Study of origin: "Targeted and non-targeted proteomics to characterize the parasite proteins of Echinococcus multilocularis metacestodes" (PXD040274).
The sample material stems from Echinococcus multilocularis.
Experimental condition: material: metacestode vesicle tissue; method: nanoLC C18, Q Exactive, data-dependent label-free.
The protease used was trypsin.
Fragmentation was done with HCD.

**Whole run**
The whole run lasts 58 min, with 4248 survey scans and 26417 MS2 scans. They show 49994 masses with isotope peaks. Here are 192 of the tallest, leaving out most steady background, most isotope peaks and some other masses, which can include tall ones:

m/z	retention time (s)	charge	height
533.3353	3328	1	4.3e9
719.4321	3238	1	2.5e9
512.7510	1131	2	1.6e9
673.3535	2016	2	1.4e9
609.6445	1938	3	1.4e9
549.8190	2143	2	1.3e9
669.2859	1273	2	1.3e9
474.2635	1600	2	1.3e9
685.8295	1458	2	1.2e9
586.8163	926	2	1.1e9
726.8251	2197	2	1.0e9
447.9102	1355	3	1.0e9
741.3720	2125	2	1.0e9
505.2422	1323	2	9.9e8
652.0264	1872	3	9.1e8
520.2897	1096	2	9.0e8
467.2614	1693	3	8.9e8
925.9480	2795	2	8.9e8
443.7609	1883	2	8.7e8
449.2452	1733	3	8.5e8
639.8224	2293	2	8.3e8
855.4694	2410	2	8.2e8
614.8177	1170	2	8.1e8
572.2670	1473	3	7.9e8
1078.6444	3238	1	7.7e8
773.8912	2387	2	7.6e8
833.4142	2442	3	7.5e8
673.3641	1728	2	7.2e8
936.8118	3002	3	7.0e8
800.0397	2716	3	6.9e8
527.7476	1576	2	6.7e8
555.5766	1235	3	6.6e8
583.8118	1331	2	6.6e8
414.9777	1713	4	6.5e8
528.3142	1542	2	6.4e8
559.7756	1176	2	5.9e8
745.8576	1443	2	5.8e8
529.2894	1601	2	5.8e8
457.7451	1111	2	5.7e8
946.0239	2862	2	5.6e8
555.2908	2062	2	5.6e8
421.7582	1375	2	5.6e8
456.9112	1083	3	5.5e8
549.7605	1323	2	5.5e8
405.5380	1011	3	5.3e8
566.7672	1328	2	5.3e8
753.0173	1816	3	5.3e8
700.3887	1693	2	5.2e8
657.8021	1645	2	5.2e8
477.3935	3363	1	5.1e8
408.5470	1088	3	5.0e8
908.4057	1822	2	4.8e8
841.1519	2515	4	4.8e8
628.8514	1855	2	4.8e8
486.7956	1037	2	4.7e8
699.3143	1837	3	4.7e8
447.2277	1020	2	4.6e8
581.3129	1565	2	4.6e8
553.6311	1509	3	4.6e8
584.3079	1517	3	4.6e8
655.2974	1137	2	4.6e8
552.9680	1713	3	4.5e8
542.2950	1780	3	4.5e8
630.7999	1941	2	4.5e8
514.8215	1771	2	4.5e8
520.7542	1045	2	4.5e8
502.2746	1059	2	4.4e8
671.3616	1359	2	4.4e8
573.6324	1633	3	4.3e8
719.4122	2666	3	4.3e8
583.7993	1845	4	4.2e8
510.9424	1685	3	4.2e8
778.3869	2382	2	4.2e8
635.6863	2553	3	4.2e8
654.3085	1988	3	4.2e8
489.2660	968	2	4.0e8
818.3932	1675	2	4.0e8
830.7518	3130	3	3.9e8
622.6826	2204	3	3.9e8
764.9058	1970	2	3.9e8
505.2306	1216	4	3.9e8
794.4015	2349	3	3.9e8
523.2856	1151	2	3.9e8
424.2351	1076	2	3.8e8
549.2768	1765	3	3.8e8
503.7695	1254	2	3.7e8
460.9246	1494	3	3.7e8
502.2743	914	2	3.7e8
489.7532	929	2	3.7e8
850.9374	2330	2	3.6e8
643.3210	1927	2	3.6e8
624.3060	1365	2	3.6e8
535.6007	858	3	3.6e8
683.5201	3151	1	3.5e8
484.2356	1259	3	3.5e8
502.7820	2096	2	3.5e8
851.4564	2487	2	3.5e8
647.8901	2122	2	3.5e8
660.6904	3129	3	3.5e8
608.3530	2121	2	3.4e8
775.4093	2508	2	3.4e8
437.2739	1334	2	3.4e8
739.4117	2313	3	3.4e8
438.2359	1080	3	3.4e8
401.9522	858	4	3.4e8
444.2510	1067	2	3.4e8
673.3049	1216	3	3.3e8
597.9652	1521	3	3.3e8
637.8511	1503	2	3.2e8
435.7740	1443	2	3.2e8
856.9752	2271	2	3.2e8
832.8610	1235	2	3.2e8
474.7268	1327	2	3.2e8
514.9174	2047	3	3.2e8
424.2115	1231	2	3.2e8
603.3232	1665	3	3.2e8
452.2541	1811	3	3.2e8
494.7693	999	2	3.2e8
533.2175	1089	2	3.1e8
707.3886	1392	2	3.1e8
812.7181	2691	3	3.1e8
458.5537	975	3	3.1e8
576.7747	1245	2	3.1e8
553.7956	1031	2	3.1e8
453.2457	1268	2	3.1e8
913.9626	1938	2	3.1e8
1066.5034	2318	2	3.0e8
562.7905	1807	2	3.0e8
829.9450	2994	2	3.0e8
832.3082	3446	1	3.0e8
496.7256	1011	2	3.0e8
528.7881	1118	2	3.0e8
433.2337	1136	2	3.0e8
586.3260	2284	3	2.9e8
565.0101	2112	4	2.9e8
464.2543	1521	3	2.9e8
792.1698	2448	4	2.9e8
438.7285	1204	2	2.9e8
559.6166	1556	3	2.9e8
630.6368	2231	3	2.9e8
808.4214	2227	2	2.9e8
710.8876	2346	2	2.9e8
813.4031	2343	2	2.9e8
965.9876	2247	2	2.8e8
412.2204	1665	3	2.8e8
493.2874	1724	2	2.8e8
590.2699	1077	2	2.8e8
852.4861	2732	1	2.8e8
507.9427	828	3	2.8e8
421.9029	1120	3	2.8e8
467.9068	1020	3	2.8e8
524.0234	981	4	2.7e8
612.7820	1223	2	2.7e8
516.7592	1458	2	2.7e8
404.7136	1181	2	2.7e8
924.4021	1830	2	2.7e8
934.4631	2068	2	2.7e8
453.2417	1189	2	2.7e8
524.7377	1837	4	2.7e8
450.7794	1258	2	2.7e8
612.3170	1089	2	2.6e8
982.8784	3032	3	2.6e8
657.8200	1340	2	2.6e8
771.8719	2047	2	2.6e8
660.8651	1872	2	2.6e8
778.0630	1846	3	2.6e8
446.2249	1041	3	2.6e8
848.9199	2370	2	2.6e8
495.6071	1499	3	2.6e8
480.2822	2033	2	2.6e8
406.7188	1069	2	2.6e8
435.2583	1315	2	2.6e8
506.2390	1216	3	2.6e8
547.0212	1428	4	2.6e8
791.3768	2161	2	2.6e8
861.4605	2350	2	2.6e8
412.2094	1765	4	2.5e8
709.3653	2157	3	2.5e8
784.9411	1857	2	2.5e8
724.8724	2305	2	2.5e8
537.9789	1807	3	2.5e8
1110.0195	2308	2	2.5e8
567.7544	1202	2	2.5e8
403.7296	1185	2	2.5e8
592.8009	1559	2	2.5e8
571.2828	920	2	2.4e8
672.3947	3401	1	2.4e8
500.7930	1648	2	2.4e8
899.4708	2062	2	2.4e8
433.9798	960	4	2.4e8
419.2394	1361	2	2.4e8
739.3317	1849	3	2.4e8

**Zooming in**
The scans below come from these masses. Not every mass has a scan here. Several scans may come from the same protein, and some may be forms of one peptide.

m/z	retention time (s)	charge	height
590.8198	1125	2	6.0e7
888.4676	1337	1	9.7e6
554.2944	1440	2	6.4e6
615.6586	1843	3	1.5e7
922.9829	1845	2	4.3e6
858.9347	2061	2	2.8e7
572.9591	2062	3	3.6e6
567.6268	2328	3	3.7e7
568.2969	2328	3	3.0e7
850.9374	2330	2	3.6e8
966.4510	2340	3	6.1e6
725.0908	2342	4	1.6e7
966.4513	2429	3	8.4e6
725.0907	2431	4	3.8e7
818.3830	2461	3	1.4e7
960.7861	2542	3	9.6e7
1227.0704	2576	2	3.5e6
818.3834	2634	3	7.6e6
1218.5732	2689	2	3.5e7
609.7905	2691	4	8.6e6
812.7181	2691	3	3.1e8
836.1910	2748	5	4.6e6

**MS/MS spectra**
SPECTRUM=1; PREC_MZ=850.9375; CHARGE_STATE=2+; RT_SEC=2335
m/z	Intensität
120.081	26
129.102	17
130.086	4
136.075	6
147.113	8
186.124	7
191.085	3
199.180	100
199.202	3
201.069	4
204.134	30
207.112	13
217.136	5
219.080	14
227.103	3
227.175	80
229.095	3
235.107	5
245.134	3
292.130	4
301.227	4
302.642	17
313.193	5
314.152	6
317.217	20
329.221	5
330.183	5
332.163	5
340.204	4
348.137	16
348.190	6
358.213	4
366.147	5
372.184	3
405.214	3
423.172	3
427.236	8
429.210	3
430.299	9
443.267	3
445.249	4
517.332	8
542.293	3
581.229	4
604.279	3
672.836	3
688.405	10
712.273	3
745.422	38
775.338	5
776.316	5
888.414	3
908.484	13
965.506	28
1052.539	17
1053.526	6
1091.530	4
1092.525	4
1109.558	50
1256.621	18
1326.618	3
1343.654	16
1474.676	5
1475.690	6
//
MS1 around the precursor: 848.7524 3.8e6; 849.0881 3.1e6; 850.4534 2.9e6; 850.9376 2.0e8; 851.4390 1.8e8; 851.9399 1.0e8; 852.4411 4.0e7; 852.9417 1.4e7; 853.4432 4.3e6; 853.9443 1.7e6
Fragment matches: 147.113: y1, 204.134: y2, 317.217: y3, 430.299: y4, 517.332: y5, 688.405: y7, 745.422: y8, 908.484: y9, 965.506: y10, 1052.539: y11, 1109.558: y12, 1256.621: y13, 1343.654: y14, 1474.676: y15, 227.175: b2, 358.213: b3, 445.249: b4, 129.102: y1-H2O, 130.086: y1-NH3, 186.124: y2-H2O, 1091.530: y12-H2O, 1092.525: y12-NH3, 1326.618: y14-NH3, 340.204: b3-H2O, 427.236: b4-H2O, 199.180: a2, 191.085: int MS-CO, 201.069: int MS-H2O, 207.112: int SF-CO, 217.136: int IM-CO, 219.080: int MS, 235.107: int SF, 245.134: int IM, 292.130: int SFG, 314.152: int IMS-H2O, 332.163: int IMS, 348.137: int MSF-H2O, 366.147: int MSF, 372.184: int GNSL, 423.172: int MSFG, 120.081: Imm-F, 136.075: Imm-Y, 1475.690: y15 iso1
Leading candidate: LIMSFGSGYGGNSLLGK
Estimated confidence: confident, 99%
Alternatives: none close

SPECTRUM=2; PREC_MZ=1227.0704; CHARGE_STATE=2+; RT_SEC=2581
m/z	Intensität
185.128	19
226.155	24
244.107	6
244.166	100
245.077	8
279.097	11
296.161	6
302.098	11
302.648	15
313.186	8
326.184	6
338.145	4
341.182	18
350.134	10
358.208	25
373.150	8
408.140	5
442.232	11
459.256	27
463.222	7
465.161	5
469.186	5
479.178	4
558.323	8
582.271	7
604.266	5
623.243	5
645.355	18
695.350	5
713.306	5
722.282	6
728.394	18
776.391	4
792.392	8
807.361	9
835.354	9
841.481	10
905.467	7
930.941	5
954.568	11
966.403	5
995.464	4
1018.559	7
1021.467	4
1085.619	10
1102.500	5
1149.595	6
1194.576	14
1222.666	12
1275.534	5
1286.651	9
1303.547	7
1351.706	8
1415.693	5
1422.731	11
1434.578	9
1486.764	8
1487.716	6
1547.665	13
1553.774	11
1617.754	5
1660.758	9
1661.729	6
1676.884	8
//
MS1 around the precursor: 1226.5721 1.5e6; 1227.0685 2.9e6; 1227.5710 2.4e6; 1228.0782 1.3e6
Fragment matches: 244.166: y2, 358.208: y3, 459.256: y4, 558.323: y5, 645.355: y6, 792.392: y7, 905.467: y8, 1018.559: y9, 1149.595: y10, 1286.651: y11, 1415.693: y12, 930.941: y16²⁺, 995.464: y17²⁺, 185.128: b2, 463.222: b4, 835.354: b7, 966.403: b8, 1303.547: b11, 1434.578: b12, 1547.665: b13, 1660.758: b14, 226.155: y2-H2O, 341.182: y3-NH3, 442.232: y4-NH3, 728.394: y7-CH4SO, 841.481: y8-CH4SO, 1222.666: y11-CH4SO, 1351.706: y12-CH4SO, 1422.731: y13-CH4SO, 1553.774: y14-CH4SO, 807.361: a7, 1194.576: precursor-CH4SO²⁺, 244.107: int GW, 245.077: int DE, 279.097: int YD, 302.098: int DEG, 338.145: int AEH, 350.134: int AYD, 373.150: int EGW, 408.140: int YDE, 465.161: int YDEG, 469.186: int MAEH, 479.178: int AYDE
Leading candidate: IAYDEGWMAEHMLIM[Oxidation]SVTNPK with an M+1 precursor
Estimated confidence: confident, 99%
Alternatives: none close

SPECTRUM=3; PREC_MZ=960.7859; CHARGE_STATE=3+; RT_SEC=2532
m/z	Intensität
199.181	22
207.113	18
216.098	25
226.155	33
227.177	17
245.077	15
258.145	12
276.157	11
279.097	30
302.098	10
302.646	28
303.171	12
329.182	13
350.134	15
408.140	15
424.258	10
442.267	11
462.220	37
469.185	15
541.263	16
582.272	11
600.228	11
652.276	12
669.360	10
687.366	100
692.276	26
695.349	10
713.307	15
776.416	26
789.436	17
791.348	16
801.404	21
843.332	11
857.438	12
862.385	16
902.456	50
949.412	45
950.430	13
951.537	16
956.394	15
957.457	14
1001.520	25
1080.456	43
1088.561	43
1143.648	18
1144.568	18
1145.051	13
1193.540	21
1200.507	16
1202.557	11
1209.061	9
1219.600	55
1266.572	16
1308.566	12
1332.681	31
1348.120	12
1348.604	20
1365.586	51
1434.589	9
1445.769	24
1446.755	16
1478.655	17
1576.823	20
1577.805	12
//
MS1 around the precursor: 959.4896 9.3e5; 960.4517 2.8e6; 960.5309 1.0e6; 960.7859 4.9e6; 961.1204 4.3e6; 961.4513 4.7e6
Fragment matches: 276.157: y2, 462.220: y4, 687.366: y6, 801.404: y7, 902.456: y8, 1001.520: y9, 1088.561: y10, 1219.600: y11, 1332.681: y12, 1445.769: y13, 1576.823: y14, 857.438: y15²⁺, 1144.568: y20²⁺, 1209.061: y21²⁺, 1266.572: y22²⁺, 1348.120: y23²⁺, 652.276: b11²⁺, 1434.589: b12, 258.145: y2-H2O, 669.360: y6-H2O, 1202.557: y11-NH3, 199.181: int LI-CO, 216.098: int TN, 226.155: int PK, 227.177: int LI, 245.077: int DE, 279.097: int YD, 302.098: int DEG, 350.134: int AYD, 408.140: int YDE, 469.185: int MAEH, 541.263: int PKGEE
Leading candidate: IAYDEGWMAEHMLIMSVTNPKGEEK with an M+1 precursor
Estimated confidence: confident, 99%
Alternatives: none close

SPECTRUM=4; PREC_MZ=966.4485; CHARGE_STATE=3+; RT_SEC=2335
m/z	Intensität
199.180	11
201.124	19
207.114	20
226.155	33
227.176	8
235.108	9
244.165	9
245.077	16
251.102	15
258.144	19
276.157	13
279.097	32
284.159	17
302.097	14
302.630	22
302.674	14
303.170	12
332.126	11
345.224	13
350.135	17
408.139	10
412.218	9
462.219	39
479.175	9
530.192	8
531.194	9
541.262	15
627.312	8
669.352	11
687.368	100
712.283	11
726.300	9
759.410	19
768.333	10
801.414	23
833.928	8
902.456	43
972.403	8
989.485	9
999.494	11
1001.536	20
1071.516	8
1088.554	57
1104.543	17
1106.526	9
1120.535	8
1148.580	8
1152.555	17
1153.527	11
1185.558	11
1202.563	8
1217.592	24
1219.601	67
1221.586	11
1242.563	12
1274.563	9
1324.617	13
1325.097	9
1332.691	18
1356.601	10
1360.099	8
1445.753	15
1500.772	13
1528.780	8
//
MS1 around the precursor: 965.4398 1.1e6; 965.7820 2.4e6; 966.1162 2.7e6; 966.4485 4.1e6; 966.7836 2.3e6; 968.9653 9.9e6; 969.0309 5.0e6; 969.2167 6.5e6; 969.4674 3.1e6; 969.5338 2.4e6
Fragment matches: 276.157: y2, 462.219: y4, 687.368: y6, 801.414: y7, 902.456: y8, 1001.536: y9, 1088.554: y10, 1219.601: y11, 1332.691: y12, 1445.753: y13, 1152.555: y20²⁺, 1274.563: y22²⁺, 1153.527: b20²⁺, 258.144: y2-H2O, 669.352: y6-H2O, 1071.516: y10-NH3, 1202.563: y11-NH3, 199.180: int LI-CO, 201.124: int VT, 207.114: int AY-CO, 226.155: int PK, 227.176: int LI, 235.108: int AY, 245.077: int DE, 251.102: int YD-CO, 279.097: int YD, 302.097: int DEG, 350.135: int AYD, 408.139: int YDE, 412.218: int VTNP, 479.175: int AYDE, 541.262: int PKGEE
Leading candidate: IAYDEGWM[Oxidation]AEHMLIMSVTNPKGEEK with an M+2 precursor
Estimated confidence: tentative, 55%
Alternatives: IAYDEGWMAEHM[Oxidation]LIMSVTNPKGEEK with an M+2 precursor - tentative, 40%
Localization is not certain.

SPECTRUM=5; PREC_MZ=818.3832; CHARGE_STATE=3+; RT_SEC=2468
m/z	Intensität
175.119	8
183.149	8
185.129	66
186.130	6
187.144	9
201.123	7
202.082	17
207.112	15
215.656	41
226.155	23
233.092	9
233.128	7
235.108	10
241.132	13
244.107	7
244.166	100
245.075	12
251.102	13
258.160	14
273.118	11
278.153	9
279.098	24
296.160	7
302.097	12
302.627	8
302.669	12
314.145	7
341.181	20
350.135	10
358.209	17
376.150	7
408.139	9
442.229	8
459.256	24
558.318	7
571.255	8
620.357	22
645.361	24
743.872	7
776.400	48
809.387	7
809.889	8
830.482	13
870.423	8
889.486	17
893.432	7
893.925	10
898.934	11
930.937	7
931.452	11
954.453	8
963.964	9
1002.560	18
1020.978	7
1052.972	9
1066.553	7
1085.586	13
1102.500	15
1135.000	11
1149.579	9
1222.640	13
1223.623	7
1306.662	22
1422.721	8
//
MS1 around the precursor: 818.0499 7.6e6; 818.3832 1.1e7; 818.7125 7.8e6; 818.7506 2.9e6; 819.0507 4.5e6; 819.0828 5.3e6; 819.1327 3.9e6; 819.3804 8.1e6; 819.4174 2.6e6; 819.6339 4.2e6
Fragment matches: 244.166: y2, 358.209: y3, 459.256: y4, 558.318: y5, 645.361: y6, 776.400: y7, 889.486: y8, 1002.560: y9, 1149.579: y10, 743.872: y13²⁺, 809.387: y14²⁺, 930.937: y16²⁺, 1052.972: y18²⁺, 185.129: b2, 226.155: y2-H2O, 341.181: y3-NH3, 442.229: y4-NH3, 893.432: y15-H2O²⁺, 893.925: y15-NH3²⁺, 1020.978: y18-CH4SO²⁺, 201.123: int VT, 207.112: int AY-CO, 235.108: int AY, 244.107: int GW, 245.075: int DE, 251.102: int YD-CO, 279.098: int YD, 302.097: int DEG, 350.135: int AYD, 408.139: int YDE, 186.130: b2 iso1, 809.889: y14²⁺ iso1
Leading candidate: IAYDEGWMAEHM[Oxidation]LIMSVTNPK with an M+1 precursor
Estimated confidence: fairly confident, 90%
Alternatives: IAYDEGWM[Oxidation]AEHMLIMSVTNPK with an M+1 precursor - doubtful, 5%
Localization is not certain.

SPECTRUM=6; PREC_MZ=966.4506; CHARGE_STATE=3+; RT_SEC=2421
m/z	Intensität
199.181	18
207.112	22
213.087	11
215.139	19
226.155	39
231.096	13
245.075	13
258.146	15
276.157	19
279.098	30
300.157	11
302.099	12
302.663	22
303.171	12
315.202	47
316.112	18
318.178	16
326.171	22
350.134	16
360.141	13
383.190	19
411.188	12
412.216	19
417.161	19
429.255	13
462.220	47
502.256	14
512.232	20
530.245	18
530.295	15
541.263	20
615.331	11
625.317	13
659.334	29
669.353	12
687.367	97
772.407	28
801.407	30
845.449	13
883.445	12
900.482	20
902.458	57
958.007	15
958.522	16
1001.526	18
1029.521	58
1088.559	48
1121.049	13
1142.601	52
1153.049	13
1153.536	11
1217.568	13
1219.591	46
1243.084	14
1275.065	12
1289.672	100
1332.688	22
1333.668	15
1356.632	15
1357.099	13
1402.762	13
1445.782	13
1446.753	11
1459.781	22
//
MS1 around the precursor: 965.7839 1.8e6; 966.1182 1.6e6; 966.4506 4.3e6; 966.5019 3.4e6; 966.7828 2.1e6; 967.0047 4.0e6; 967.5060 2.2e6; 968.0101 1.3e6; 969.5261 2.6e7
Fragment matches: 276.157: y2, 462.220: y4, 687.367: y6, 801.407: y7, 902.458: y8, 1001.526: y9, 1088.559: y10, 1219.591: y11, 1332.688: y12, 1445.782: y13, 1153.536: b20²⁺, 1217.568: b21²⁺, 258.146: y2-H2O, 669.353: y6-H2O, 302.099: int DEG, 316.112: int GEE, 350.134: int AYD, 412.216: int VTNP, 541.263: int PKGEE
Leading candidate: IAYDEGWM[Oxidation]AEHMLIMSVTNPKGEEK with an M+2 precursor
Estimated confidence: tentative, 55%
Alternatives: IAYDEGWMAEHM[Oxidation]LIMSVTNPKGEEK with an M+2 precursor - doubtful, 35%
Localization is not certain.

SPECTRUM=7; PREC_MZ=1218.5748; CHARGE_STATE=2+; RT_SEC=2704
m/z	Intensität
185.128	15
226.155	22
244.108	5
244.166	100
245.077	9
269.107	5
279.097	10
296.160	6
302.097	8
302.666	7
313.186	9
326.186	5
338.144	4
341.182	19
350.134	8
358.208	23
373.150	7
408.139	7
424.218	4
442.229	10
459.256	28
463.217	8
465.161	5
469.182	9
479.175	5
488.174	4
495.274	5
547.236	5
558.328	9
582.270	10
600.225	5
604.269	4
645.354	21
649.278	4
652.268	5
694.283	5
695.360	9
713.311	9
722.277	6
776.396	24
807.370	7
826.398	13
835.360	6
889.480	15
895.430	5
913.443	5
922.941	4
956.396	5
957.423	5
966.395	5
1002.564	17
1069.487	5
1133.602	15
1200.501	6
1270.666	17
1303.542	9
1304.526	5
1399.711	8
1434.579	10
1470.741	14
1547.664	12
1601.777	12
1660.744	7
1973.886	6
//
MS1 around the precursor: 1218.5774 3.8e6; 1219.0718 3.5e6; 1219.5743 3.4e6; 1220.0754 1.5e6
Fragment matches: 244.166: y2, 358.208: y3, 459.256: y4, 558.328: y5, 645.354: y6, 776.396: y7, 889.480: y8, 1002.564: y9, 1133.602: y10, 1270.666: y11, 1399.711: y12, 1470.741: y13, 1601.777: y14, 922.941: y16²⁺, 185.128: b2, 463.217: b4, 649.278: b6, 835.360: b7, 966.395: b8, 1303.542: b11, 652.268: b11²⁺, 1434.579: b12, 1547.664: b13, 1660.744: b14, 226.155: y2-H2O, 341.182: y3-NH3, 442.229: y4-NH3, 807.370: a7, 244.108: int GW, 245.077: int DE, 269.107: int HM, 279.097: int YD, 302.097: int DEG, 338.144: int AEH, 350.134: int AYD, 373.150: int EGW, 408.139: int YDE, 465.161: int YDEG, 479.175: int AYDE, 488.174: int DEGW, 495.274: int HMLI
Leading candidate: IAYDEGWMAEHMLIMSVTNPK
Estimated confidence: confident, 99%
Alternatives: none close

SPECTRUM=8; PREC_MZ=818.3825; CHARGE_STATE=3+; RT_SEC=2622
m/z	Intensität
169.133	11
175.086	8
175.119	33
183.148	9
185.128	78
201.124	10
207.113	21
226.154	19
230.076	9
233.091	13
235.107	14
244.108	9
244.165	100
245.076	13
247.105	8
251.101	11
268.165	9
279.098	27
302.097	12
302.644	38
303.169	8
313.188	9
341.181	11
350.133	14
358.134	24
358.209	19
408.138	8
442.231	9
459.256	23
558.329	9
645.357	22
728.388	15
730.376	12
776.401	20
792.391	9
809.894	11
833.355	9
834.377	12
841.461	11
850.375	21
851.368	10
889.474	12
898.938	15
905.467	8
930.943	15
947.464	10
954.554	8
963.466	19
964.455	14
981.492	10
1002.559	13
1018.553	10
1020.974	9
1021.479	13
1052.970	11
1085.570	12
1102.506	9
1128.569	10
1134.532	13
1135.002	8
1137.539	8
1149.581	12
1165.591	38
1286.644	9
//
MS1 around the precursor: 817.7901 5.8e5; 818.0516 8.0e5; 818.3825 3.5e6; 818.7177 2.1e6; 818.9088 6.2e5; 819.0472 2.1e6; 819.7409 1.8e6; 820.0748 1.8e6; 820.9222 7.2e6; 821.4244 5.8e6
Fragment matches: 244.165: y2, 358.209: y3, 459.256: y4, 558.329: y5, 645.357: y6, 776.401: y7, 889.474: y8, 1002.559: y9, 1149.581: y10, 1286.644: y11, 930.943: y16²⁺, 1052.970: y18²⁺, 1134.532: y19²⁺, 185.128: b2, 226.154: y2-H2O, 341.181: y3-NH3, 442.231: y4-NH3, 898.938: y16-CH4SO²⁺, 1020.974: y18-CH4SO²⁺, 1102.506: y19-CH4SO²⁺, 302.097: int DEG, 350.133: int AYD, 408.138: int YDE, 1021.479: y18-CH4SO²⁺ iso1
Leading candidate: IAYDEGWMAEHM[Oxidation]LIMSVTNPK with an M+1 precursor
Estimated confidence: leaning, 75%
Alternatives: IAYDEGWMAEHMLIM[Oxidation]SVTNPK with an M+1 precursor - doubtful, 15%; IAYDEGWM[Oxidation]AEHMLIMSVTNPK with an M+1 precursor - doubtful, 5%
Localization is not certain.

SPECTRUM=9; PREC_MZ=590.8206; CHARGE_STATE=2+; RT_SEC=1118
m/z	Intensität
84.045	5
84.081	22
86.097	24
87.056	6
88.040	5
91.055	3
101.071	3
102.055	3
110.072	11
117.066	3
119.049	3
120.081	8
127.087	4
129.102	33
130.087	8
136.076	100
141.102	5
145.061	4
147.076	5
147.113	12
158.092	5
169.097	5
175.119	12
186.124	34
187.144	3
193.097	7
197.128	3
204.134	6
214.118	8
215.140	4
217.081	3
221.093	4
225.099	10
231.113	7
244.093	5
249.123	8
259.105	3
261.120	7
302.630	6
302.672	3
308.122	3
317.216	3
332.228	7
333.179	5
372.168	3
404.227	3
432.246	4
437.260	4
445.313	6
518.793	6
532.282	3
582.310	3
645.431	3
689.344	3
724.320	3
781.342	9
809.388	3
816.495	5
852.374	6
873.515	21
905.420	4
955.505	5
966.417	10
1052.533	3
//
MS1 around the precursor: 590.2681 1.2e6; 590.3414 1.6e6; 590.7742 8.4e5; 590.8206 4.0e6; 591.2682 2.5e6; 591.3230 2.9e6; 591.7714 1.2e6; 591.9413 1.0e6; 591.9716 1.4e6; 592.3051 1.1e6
Fragment matches: 147.113: y1, 332.228: y3, 445.313: y4, 645.431: y6, 816.495: y8, 873.515: y9, 437.260: y9²⁺, 518.793: y10²⁺, 145.061: b2, 308.122: b3, 129.102: y1-H2O, 130.087: y1-NH3, 117.066: a2, 582.310: precursor-NH3²⁺, 259.105: int GNS, 84.081: Imm-K-NH3, 86.097: Imm-L/I, 87.056: Imm-N, 136.076: Imm-Y
Leading candidate: SGYGGNSLLGKK
Estimated confidence: confident, 98%
Alternatives: none close

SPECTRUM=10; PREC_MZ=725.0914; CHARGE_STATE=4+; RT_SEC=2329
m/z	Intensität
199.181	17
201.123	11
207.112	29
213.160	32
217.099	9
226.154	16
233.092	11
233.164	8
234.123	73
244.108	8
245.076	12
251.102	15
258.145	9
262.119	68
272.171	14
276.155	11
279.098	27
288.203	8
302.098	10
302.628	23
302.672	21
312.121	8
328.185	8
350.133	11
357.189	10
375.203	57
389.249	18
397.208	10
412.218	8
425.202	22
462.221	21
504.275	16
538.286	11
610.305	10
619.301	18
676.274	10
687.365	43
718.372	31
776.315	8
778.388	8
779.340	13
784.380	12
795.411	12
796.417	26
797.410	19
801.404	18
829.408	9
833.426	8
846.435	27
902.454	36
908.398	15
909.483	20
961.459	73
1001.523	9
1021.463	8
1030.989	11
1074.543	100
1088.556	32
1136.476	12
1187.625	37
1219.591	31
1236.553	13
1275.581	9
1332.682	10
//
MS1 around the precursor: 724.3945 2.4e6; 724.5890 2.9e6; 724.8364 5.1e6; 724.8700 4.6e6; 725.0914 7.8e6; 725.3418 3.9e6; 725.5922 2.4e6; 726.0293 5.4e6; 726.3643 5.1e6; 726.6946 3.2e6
Fragment matches: 276.155: y2, 462.221: y4, 687.365: y6, 801.404: y7, 902.454: y8, 1001.523: y9, 1088.556: y10, 1219.591: y11, 610.305: y11²⁺, 1332.682: y12, 1030.989: y18²⁺, 258.145: y2-H2O, 784.380: y7-NH3
Leading candidate: IAYDEGWM[Oxidation]AEHMLIMSVTNPKGEEK with an M+2 precursor
Estimated confidence: tentative, 45%
Alternatives: IAYDEGWMAEHM[Oxidation]LIMSVTNPKGEEK with an M+2 precursor - tentative, 45%
Localization is not certain.

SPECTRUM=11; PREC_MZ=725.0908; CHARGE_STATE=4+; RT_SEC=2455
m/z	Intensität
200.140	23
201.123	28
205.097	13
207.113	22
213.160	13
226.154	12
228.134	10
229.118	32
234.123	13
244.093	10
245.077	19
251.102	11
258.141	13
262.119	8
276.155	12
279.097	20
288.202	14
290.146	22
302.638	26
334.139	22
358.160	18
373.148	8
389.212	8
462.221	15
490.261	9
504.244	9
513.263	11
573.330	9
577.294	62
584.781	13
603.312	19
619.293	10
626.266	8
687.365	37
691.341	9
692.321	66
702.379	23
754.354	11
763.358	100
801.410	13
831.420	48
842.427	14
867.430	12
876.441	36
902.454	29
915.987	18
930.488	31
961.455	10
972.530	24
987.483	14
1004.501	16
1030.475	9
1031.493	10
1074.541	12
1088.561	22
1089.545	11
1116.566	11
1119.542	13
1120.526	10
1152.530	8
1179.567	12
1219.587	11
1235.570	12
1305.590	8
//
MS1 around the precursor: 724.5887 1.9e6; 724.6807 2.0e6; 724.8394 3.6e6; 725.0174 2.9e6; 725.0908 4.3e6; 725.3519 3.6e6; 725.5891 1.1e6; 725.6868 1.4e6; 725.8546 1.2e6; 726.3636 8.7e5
Fragment matches: 276.155: y2, 462.221: y4, 687.365: y6, 801.410: y7, 902.454: y8, 1088.561: y10, 1219.587: y11, 577.294: y15³⁺, 1152.530: y20²⁺, 258.141: y2-H2O
Leading candidate: IAYDEGWMAEHM[Oxidation]LIMSVTNPKGEEK with an M+2 precursor
Estimated confidence: doubtful, 30%
Alternatives: IAYDEGWM[Oxidation]AEHMLIMSVTNPKGEEK with an M+2 precursor - doubtful, 30%; IAYDEGWMAEHMLIM[Oxidation]SVTNPKGEEK with an M+2 precursor - doubtful, 25%
Localization is not certain.

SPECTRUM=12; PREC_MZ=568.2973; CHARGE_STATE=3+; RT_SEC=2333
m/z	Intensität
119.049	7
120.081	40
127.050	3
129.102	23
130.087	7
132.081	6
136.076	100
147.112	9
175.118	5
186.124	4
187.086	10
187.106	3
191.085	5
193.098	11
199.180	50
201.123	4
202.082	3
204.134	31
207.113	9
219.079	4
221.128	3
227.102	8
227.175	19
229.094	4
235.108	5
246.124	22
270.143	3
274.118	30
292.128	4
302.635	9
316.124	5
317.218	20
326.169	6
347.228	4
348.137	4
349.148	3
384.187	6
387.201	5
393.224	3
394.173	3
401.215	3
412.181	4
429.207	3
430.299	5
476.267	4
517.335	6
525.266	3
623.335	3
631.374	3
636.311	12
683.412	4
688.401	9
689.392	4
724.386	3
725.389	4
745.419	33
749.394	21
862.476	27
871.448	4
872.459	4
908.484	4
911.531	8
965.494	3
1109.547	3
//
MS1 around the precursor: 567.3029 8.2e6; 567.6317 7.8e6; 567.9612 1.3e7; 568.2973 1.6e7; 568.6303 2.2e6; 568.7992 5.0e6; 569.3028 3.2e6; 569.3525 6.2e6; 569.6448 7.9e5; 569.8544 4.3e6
Fragment matches: 147.112: y1, 204.134: y2, 317.218: y3, 430.299: y4, 517.335: y5, 631.374: y6, 688.401: y7, 745.419: y8, 908.484: y9, 965.494: y10, 1109.547: y12, 227.175: b2, 129.102: y1-H2O, 130.087: y1-NH3, 186.124: y2-H2O, 187.106: y2-NH3, 199.180: a2, 191.085: int MS-CO, 201.123: int SL, 202.082: int NS, 207.113: int SF-CO, 219.079: int MS, 229.094: int GGN, 235.108: int SF, 274.118: int SFG-H2O, 292.128: int SFG, 316.124: int GGNS, 349.148: int FGSG, 120.081: Imm-F, 136.076: Imm-Y
Leading candidate: LIMSFGSGYGGNSLLGK with an M+2 precursor
Estimated confidence: confident, 99%
Alternatives: none close

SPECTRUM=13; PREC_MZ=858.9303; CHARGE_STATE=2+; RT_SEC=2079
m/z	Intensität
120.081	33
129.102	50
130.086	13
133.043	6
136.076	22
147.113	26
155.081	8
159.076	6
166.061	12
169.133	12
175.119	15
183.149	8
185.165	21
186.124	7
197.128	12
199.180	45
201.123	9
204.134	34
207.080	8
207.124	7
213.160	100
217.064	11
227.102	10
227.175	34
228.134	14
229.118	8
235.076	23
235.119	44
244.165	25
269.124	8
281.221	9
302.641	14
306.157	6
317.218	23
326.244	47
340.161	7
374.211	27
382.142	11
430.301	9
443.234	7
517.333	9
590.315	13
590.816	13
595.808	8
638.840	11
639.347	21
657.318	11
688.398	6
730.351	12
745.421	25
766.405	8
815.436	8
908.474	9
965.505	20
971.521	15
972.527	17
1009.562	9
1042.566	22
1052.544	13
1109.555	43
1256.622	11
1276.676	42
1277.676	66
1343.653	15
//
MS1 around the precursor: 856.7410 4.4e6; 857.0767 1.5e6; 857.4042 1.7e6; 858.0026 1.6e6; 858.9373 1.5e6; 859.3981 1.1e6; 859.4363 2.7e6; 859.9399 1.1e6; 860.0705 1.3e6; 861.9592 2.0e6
Relative to scan 1, the neutral mass is about 15.99 Da heavier. The peaks in common include that scan's y7, y8, y9, y10, y11, y12, y13 and y14.
Fragment matches: 147.113: y1, 204.134: y2, 317.218: y3, 430.301: y4, 517.333: y5, 688.398: y7, 745.421: y8, 908.474: y9, 965.505: y10, 1052.544: y11, 1109.555: y12, 1256.622: y13, 1343.653: y14, 227.175: b2, 374.211: b3, 129.102: y1-H2O, 130.086: y1-NH3, 186.124: y2-H2O, 443.234: b4-H2O, 199.180: a2, 382.142: int M[Oxidation]SF, 120.081: Imm-F, 136.076: Imm-Y
Leading candidate: LIM[Oxidation]SFGSGYGGNSLLGK
Estimated confidence: fairly confident, 90%
Alternatives: none close

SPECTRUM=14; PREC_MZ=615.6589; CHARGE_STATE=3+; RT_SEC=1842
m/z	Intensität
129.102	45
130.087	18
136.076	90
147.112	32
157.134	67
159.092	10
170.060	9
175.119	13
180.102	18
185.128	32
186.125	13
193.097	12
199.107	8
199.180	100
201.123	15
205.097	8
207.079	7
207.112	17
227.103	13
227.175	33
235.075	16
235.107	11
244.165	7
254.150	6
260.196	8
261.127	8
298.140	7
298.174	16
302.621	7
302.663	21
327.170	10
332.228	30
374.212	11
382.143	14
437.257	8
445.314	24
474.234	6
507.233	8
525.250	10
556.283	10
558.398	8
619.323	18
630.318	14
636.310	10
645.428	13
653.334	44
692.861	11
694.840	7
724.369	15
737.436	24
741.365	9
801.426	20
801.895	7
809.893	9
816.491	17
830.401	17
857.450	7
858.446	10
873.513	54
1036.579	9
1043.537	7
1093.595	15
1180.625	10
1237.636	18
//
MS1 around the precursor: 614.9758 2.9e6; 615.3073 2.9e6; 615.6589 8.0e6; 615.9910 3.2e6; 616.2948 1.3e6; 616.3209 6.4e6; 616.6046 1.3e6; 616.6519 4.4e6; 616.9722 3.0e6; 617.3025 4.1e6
Compared with scan 13, the neutral mass is about 128.11 Da heavier. Shared peaks include scan 13's b2, b3 and y1. Moved by the same mass: that scan's y4 to 558.398 (y5 here), y5 to 645.428 (y6 here), y7 to 816.491 (y8 here), y8 to 873.513 (y9 here), y9 to 1036.579 (y10 here).
Fragment matches: 147.112: y1, 332.228: y3, 445.314: y4, 558.398: y5, 645.428: y6, 816.491: y8, 873.513: y9, 437.257: y9²⁺, 1036.579: y10, 1093.595: y11, 1180.625: y12, 1237.636: y13, 619.323: y13²⁺, 692.861: y14²⁺, 809.893: y16²⁺, 227.175: b2, 374.212: b3, 129.102: y1-H2O, 130.087: y1-NH3, 199.180: a2, 186.125: int GK, 201.123: int SL, 205.097: int FG, 207.079: int M[Oxidation]S-CO, 207.112: int SF-CO, 235.075: int M[Oxidation]S, 235.107: int SF, 261.127: int IM[Oxidation], 382.143: int M[Oxidation]SF, 136.076: Imm-Y
Leading candidate: LIM[Oxidation]SFGSGYGGNSLLGKK
Estimated confidence: confident, 99%
Alternatives: none close

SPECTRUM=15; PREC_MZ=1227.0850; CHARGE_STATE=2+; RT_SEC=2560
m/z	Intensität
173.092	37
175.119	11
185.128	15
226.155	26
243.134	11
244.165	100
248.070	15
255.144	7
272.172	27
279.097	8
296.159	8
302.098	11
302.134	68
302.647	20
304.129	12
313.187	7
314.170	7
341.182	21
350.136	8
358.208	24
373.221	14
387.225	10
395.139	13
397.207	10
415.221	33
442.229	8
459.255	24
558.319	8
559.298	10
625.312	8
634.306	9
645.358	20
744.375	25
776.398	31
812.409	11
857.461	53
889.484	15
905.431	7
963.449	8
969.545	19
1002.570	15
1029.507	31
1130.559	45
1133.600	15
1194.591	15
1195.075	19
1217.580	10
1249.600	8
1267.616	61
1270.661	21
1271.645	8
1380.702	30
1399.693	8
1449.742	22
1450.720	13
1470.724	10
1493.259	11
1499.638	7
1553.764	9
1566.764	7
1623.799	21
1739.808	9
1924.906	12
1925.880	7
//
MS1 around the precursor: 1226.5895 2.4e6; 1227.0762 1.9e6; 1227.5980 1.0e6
Fragment matches: 244.165: y2, 358.208: y3, 459.255: y4, 558.319: y5, 645.358: y6, 776.398: y7, 889.484: y8, 1002.570: y9, 1133.600: y10, 1270.661: y11, 1399.693: y12, 1470.724: y13, 185.128: b2, 226.155: y2-H2O, 341.182: y3-NH3, 442.229: y4-NH3, 1217.580: precursor-H2O²⁺, 302.098: int DEG, 350.136: int AYD
Leading candidate: IAYDEGWM[Oxidation]AEHMLIMSVTNPK with an M+1 precursor
Estimated confidence: fairly confident, 90%
Alternatives: none close

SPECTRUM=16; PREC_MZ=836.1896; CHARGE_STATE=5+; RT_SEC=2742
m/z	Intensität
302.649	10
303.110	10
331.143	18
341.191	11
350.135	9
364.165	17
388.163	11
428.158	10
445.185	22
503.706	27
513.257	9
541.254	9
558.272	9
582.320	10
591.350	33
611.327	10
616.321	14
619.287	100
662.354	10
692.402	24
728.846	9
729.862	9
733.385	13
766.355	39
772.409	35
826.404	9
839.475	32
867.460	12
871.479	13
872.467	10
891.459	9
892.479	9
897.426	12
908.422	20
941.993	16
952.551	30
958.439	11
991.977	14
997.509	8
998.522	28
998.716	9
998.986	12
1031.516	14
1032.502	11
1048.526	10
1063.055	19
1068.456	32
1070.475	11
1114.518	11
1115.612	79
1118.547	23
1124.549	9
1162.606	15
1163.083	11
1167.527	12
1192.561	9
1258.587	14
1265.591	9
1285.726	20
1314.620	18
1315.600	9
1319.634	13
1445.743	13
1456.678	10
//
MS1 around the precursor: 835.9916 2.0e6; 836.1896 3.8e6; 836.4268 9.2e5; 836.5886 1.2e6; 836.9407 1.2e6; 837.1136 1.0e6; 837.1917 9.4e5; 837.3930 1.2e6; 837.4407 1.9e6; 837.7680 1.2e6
Fragment matches: 364.165: y3, 619.287: y6, 766.355: y7, 908.422: y9, 1068.456: y10, 1167.527: y11, 991.977: y18²⁺, 1192.561: y22²⁺, 303.110: int C[Carbamidomethyl]AA, 331.143: int VC[Carbamidomethyl]A, 350.135: int AYD
Leading candidate: IAYDEGWMAEHMLIMSVTNPKGEEKFVC[Carbamidomethyl]AAFPSAC[Carbamidomethyl]GK with an M+2 precursor
Estimated confidence: leaning, 75%
Alternatives: IAYDEGWMAEHMLIMSVTN[Deamidated]PKGEEKFVC[Carbamidomethyl]AAFPSAC[Carbamidomethyl]GK with an M+1 precursor - doubtful, 15%
A deamidated peptide is hard to tell from a heavier isotope of the unmodified one.

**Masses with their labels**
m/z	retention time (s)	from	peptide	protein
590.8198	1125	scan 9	SGYGGNSLLGKK	phosphoenolpyruvate carboxykinase (GTP) (I3NX80)
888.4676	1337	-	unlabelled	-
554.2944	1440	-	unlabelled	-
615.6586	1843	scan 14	LIM[Oxidation]SFGSGYGGNSLLGKK	phosphoenolpyruvate carboxykinase (GTP) (I3NX80)
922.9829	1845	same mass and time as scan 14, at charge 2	LIM[Oxidation]SFGSGYGGNSLLGKK	phosphoenolpyruvate carboxykinase (GTP) (I3NX80)
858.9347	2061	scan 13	LIM[Oxidation]SFGSGYGGNSLLGK	phosphoenolpyruvate carboxykinase (GTP) (I3NX80)
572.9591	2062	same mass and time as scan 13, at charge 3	LIM[Oxidation]SFGSGYGGNSLLGK	phosphoenolpyruvate carboxykinase (GTP) (I3NX80)
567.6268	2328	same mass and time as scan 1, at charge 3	LIMSFGSGYGGNSLLGK	phosphoenolpyruvate carboxykinase (GTP) (I3NX80)
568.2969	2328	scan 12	LIMSFGSGYGGNSLLGK with an M+2 precursor	phosphoenolpyruvate carboxykinase (GTP) (I3NX80)
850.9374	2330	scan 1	LIMSFGSGYGGNSLLGK	phosphoenolpyruvate carboxykinase (GTP) (I3NX80)
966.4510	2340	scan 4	IAYDEGWM[Oxidation]AEHMLIMSVTNPKGEEK with an M+2 precursor (site uncertain)	phosphoenolpyruvate carboxykinase (GTP) (I3NX80)
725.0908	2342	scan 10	IAYDEGWM[Oxidation]AEHMLIMSVTNPKGEEK with an M+2 precursor (site uncertain)	phosphoenolpyruvate carboxykinase (GTP) (I3NX80)
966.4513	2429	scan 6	IAYDEGWM[Oxidation]AEHMLIMSVTNPKGEEK with an M+2 precursor (site uncertain)	phosphoenolpyruvate carboxykinase (GTP) (I3NX80)
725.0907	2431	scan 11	IAYDEGWMAEHM[Oxidation]LIMSVTNPKGEEK with an M+2 precursor (site uncertain)	phosphoenolpyruvate carboxykinase (GTP) (I3NX80)
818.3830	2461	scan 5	IAYDEGWMAEHM[Oxidation]LIMSVTNPK with an M+1 precursor (site uncertain)	phosphoenolpyruvate carboxykinase (GTP) (I3NX80)
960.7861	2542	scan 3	IAYDEGWMAEHMLIMSVTNPKGEEK with an M+1 precursor	phosphoenolpyruvate carboxykinase (GTP) (I3NX80)
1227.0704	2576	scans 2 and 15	IAYDEGWMAEHMLIM[Oxidation]SVTNPK with an M+1 precursor	phosphoenolpyruvate carboxykinase (GTP) (I3NX80)
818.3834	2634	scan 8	IAYDEGWMAEHM[Oxidation]LIMSVTNPK with an M+1 precursor (site uncertain)	phosphoenolpyruvate carboxykinase (GTP) (I3NX80)
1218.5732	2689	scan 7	IAYDEGWMAEHMLIMSVTNPK	phosphoenolpyruvate carboxykinase (GTP) (I3NX80)
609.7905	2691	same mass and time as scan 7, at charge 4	IAYDEGWMAEHMLIMSVTNPK	phosphoenolpyruvate carboxykinase (GTP) (I3NX80)
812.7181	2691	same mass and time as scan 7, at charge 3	IAYDEGWMAEHMLIMSVTNPK	phosphoenolpyruvate carboxykinase (GTP) (I3NX80)
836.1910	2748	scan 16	IAYDEGWMAEHMLIMSVTNPKGEEKFVC[Carbamidomethyl]AAFPSAC[Carbamidomethyl]GK with an M+2 precursor (uncertain)	phosphoenolpyruvate carboxykinase (GTP) (I3NX80)

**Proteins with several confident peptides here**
- Scans 1, 2, 3, 4, 5, 6, 7, 8, 9, 10, 11, 12, 13, 14, 15 and 16: 6 peptides of phosphoenolpyruvate carboxykinase (GTP) (I3NX80). These scans cover residues 249-266 and 276-312 of its 644 residues.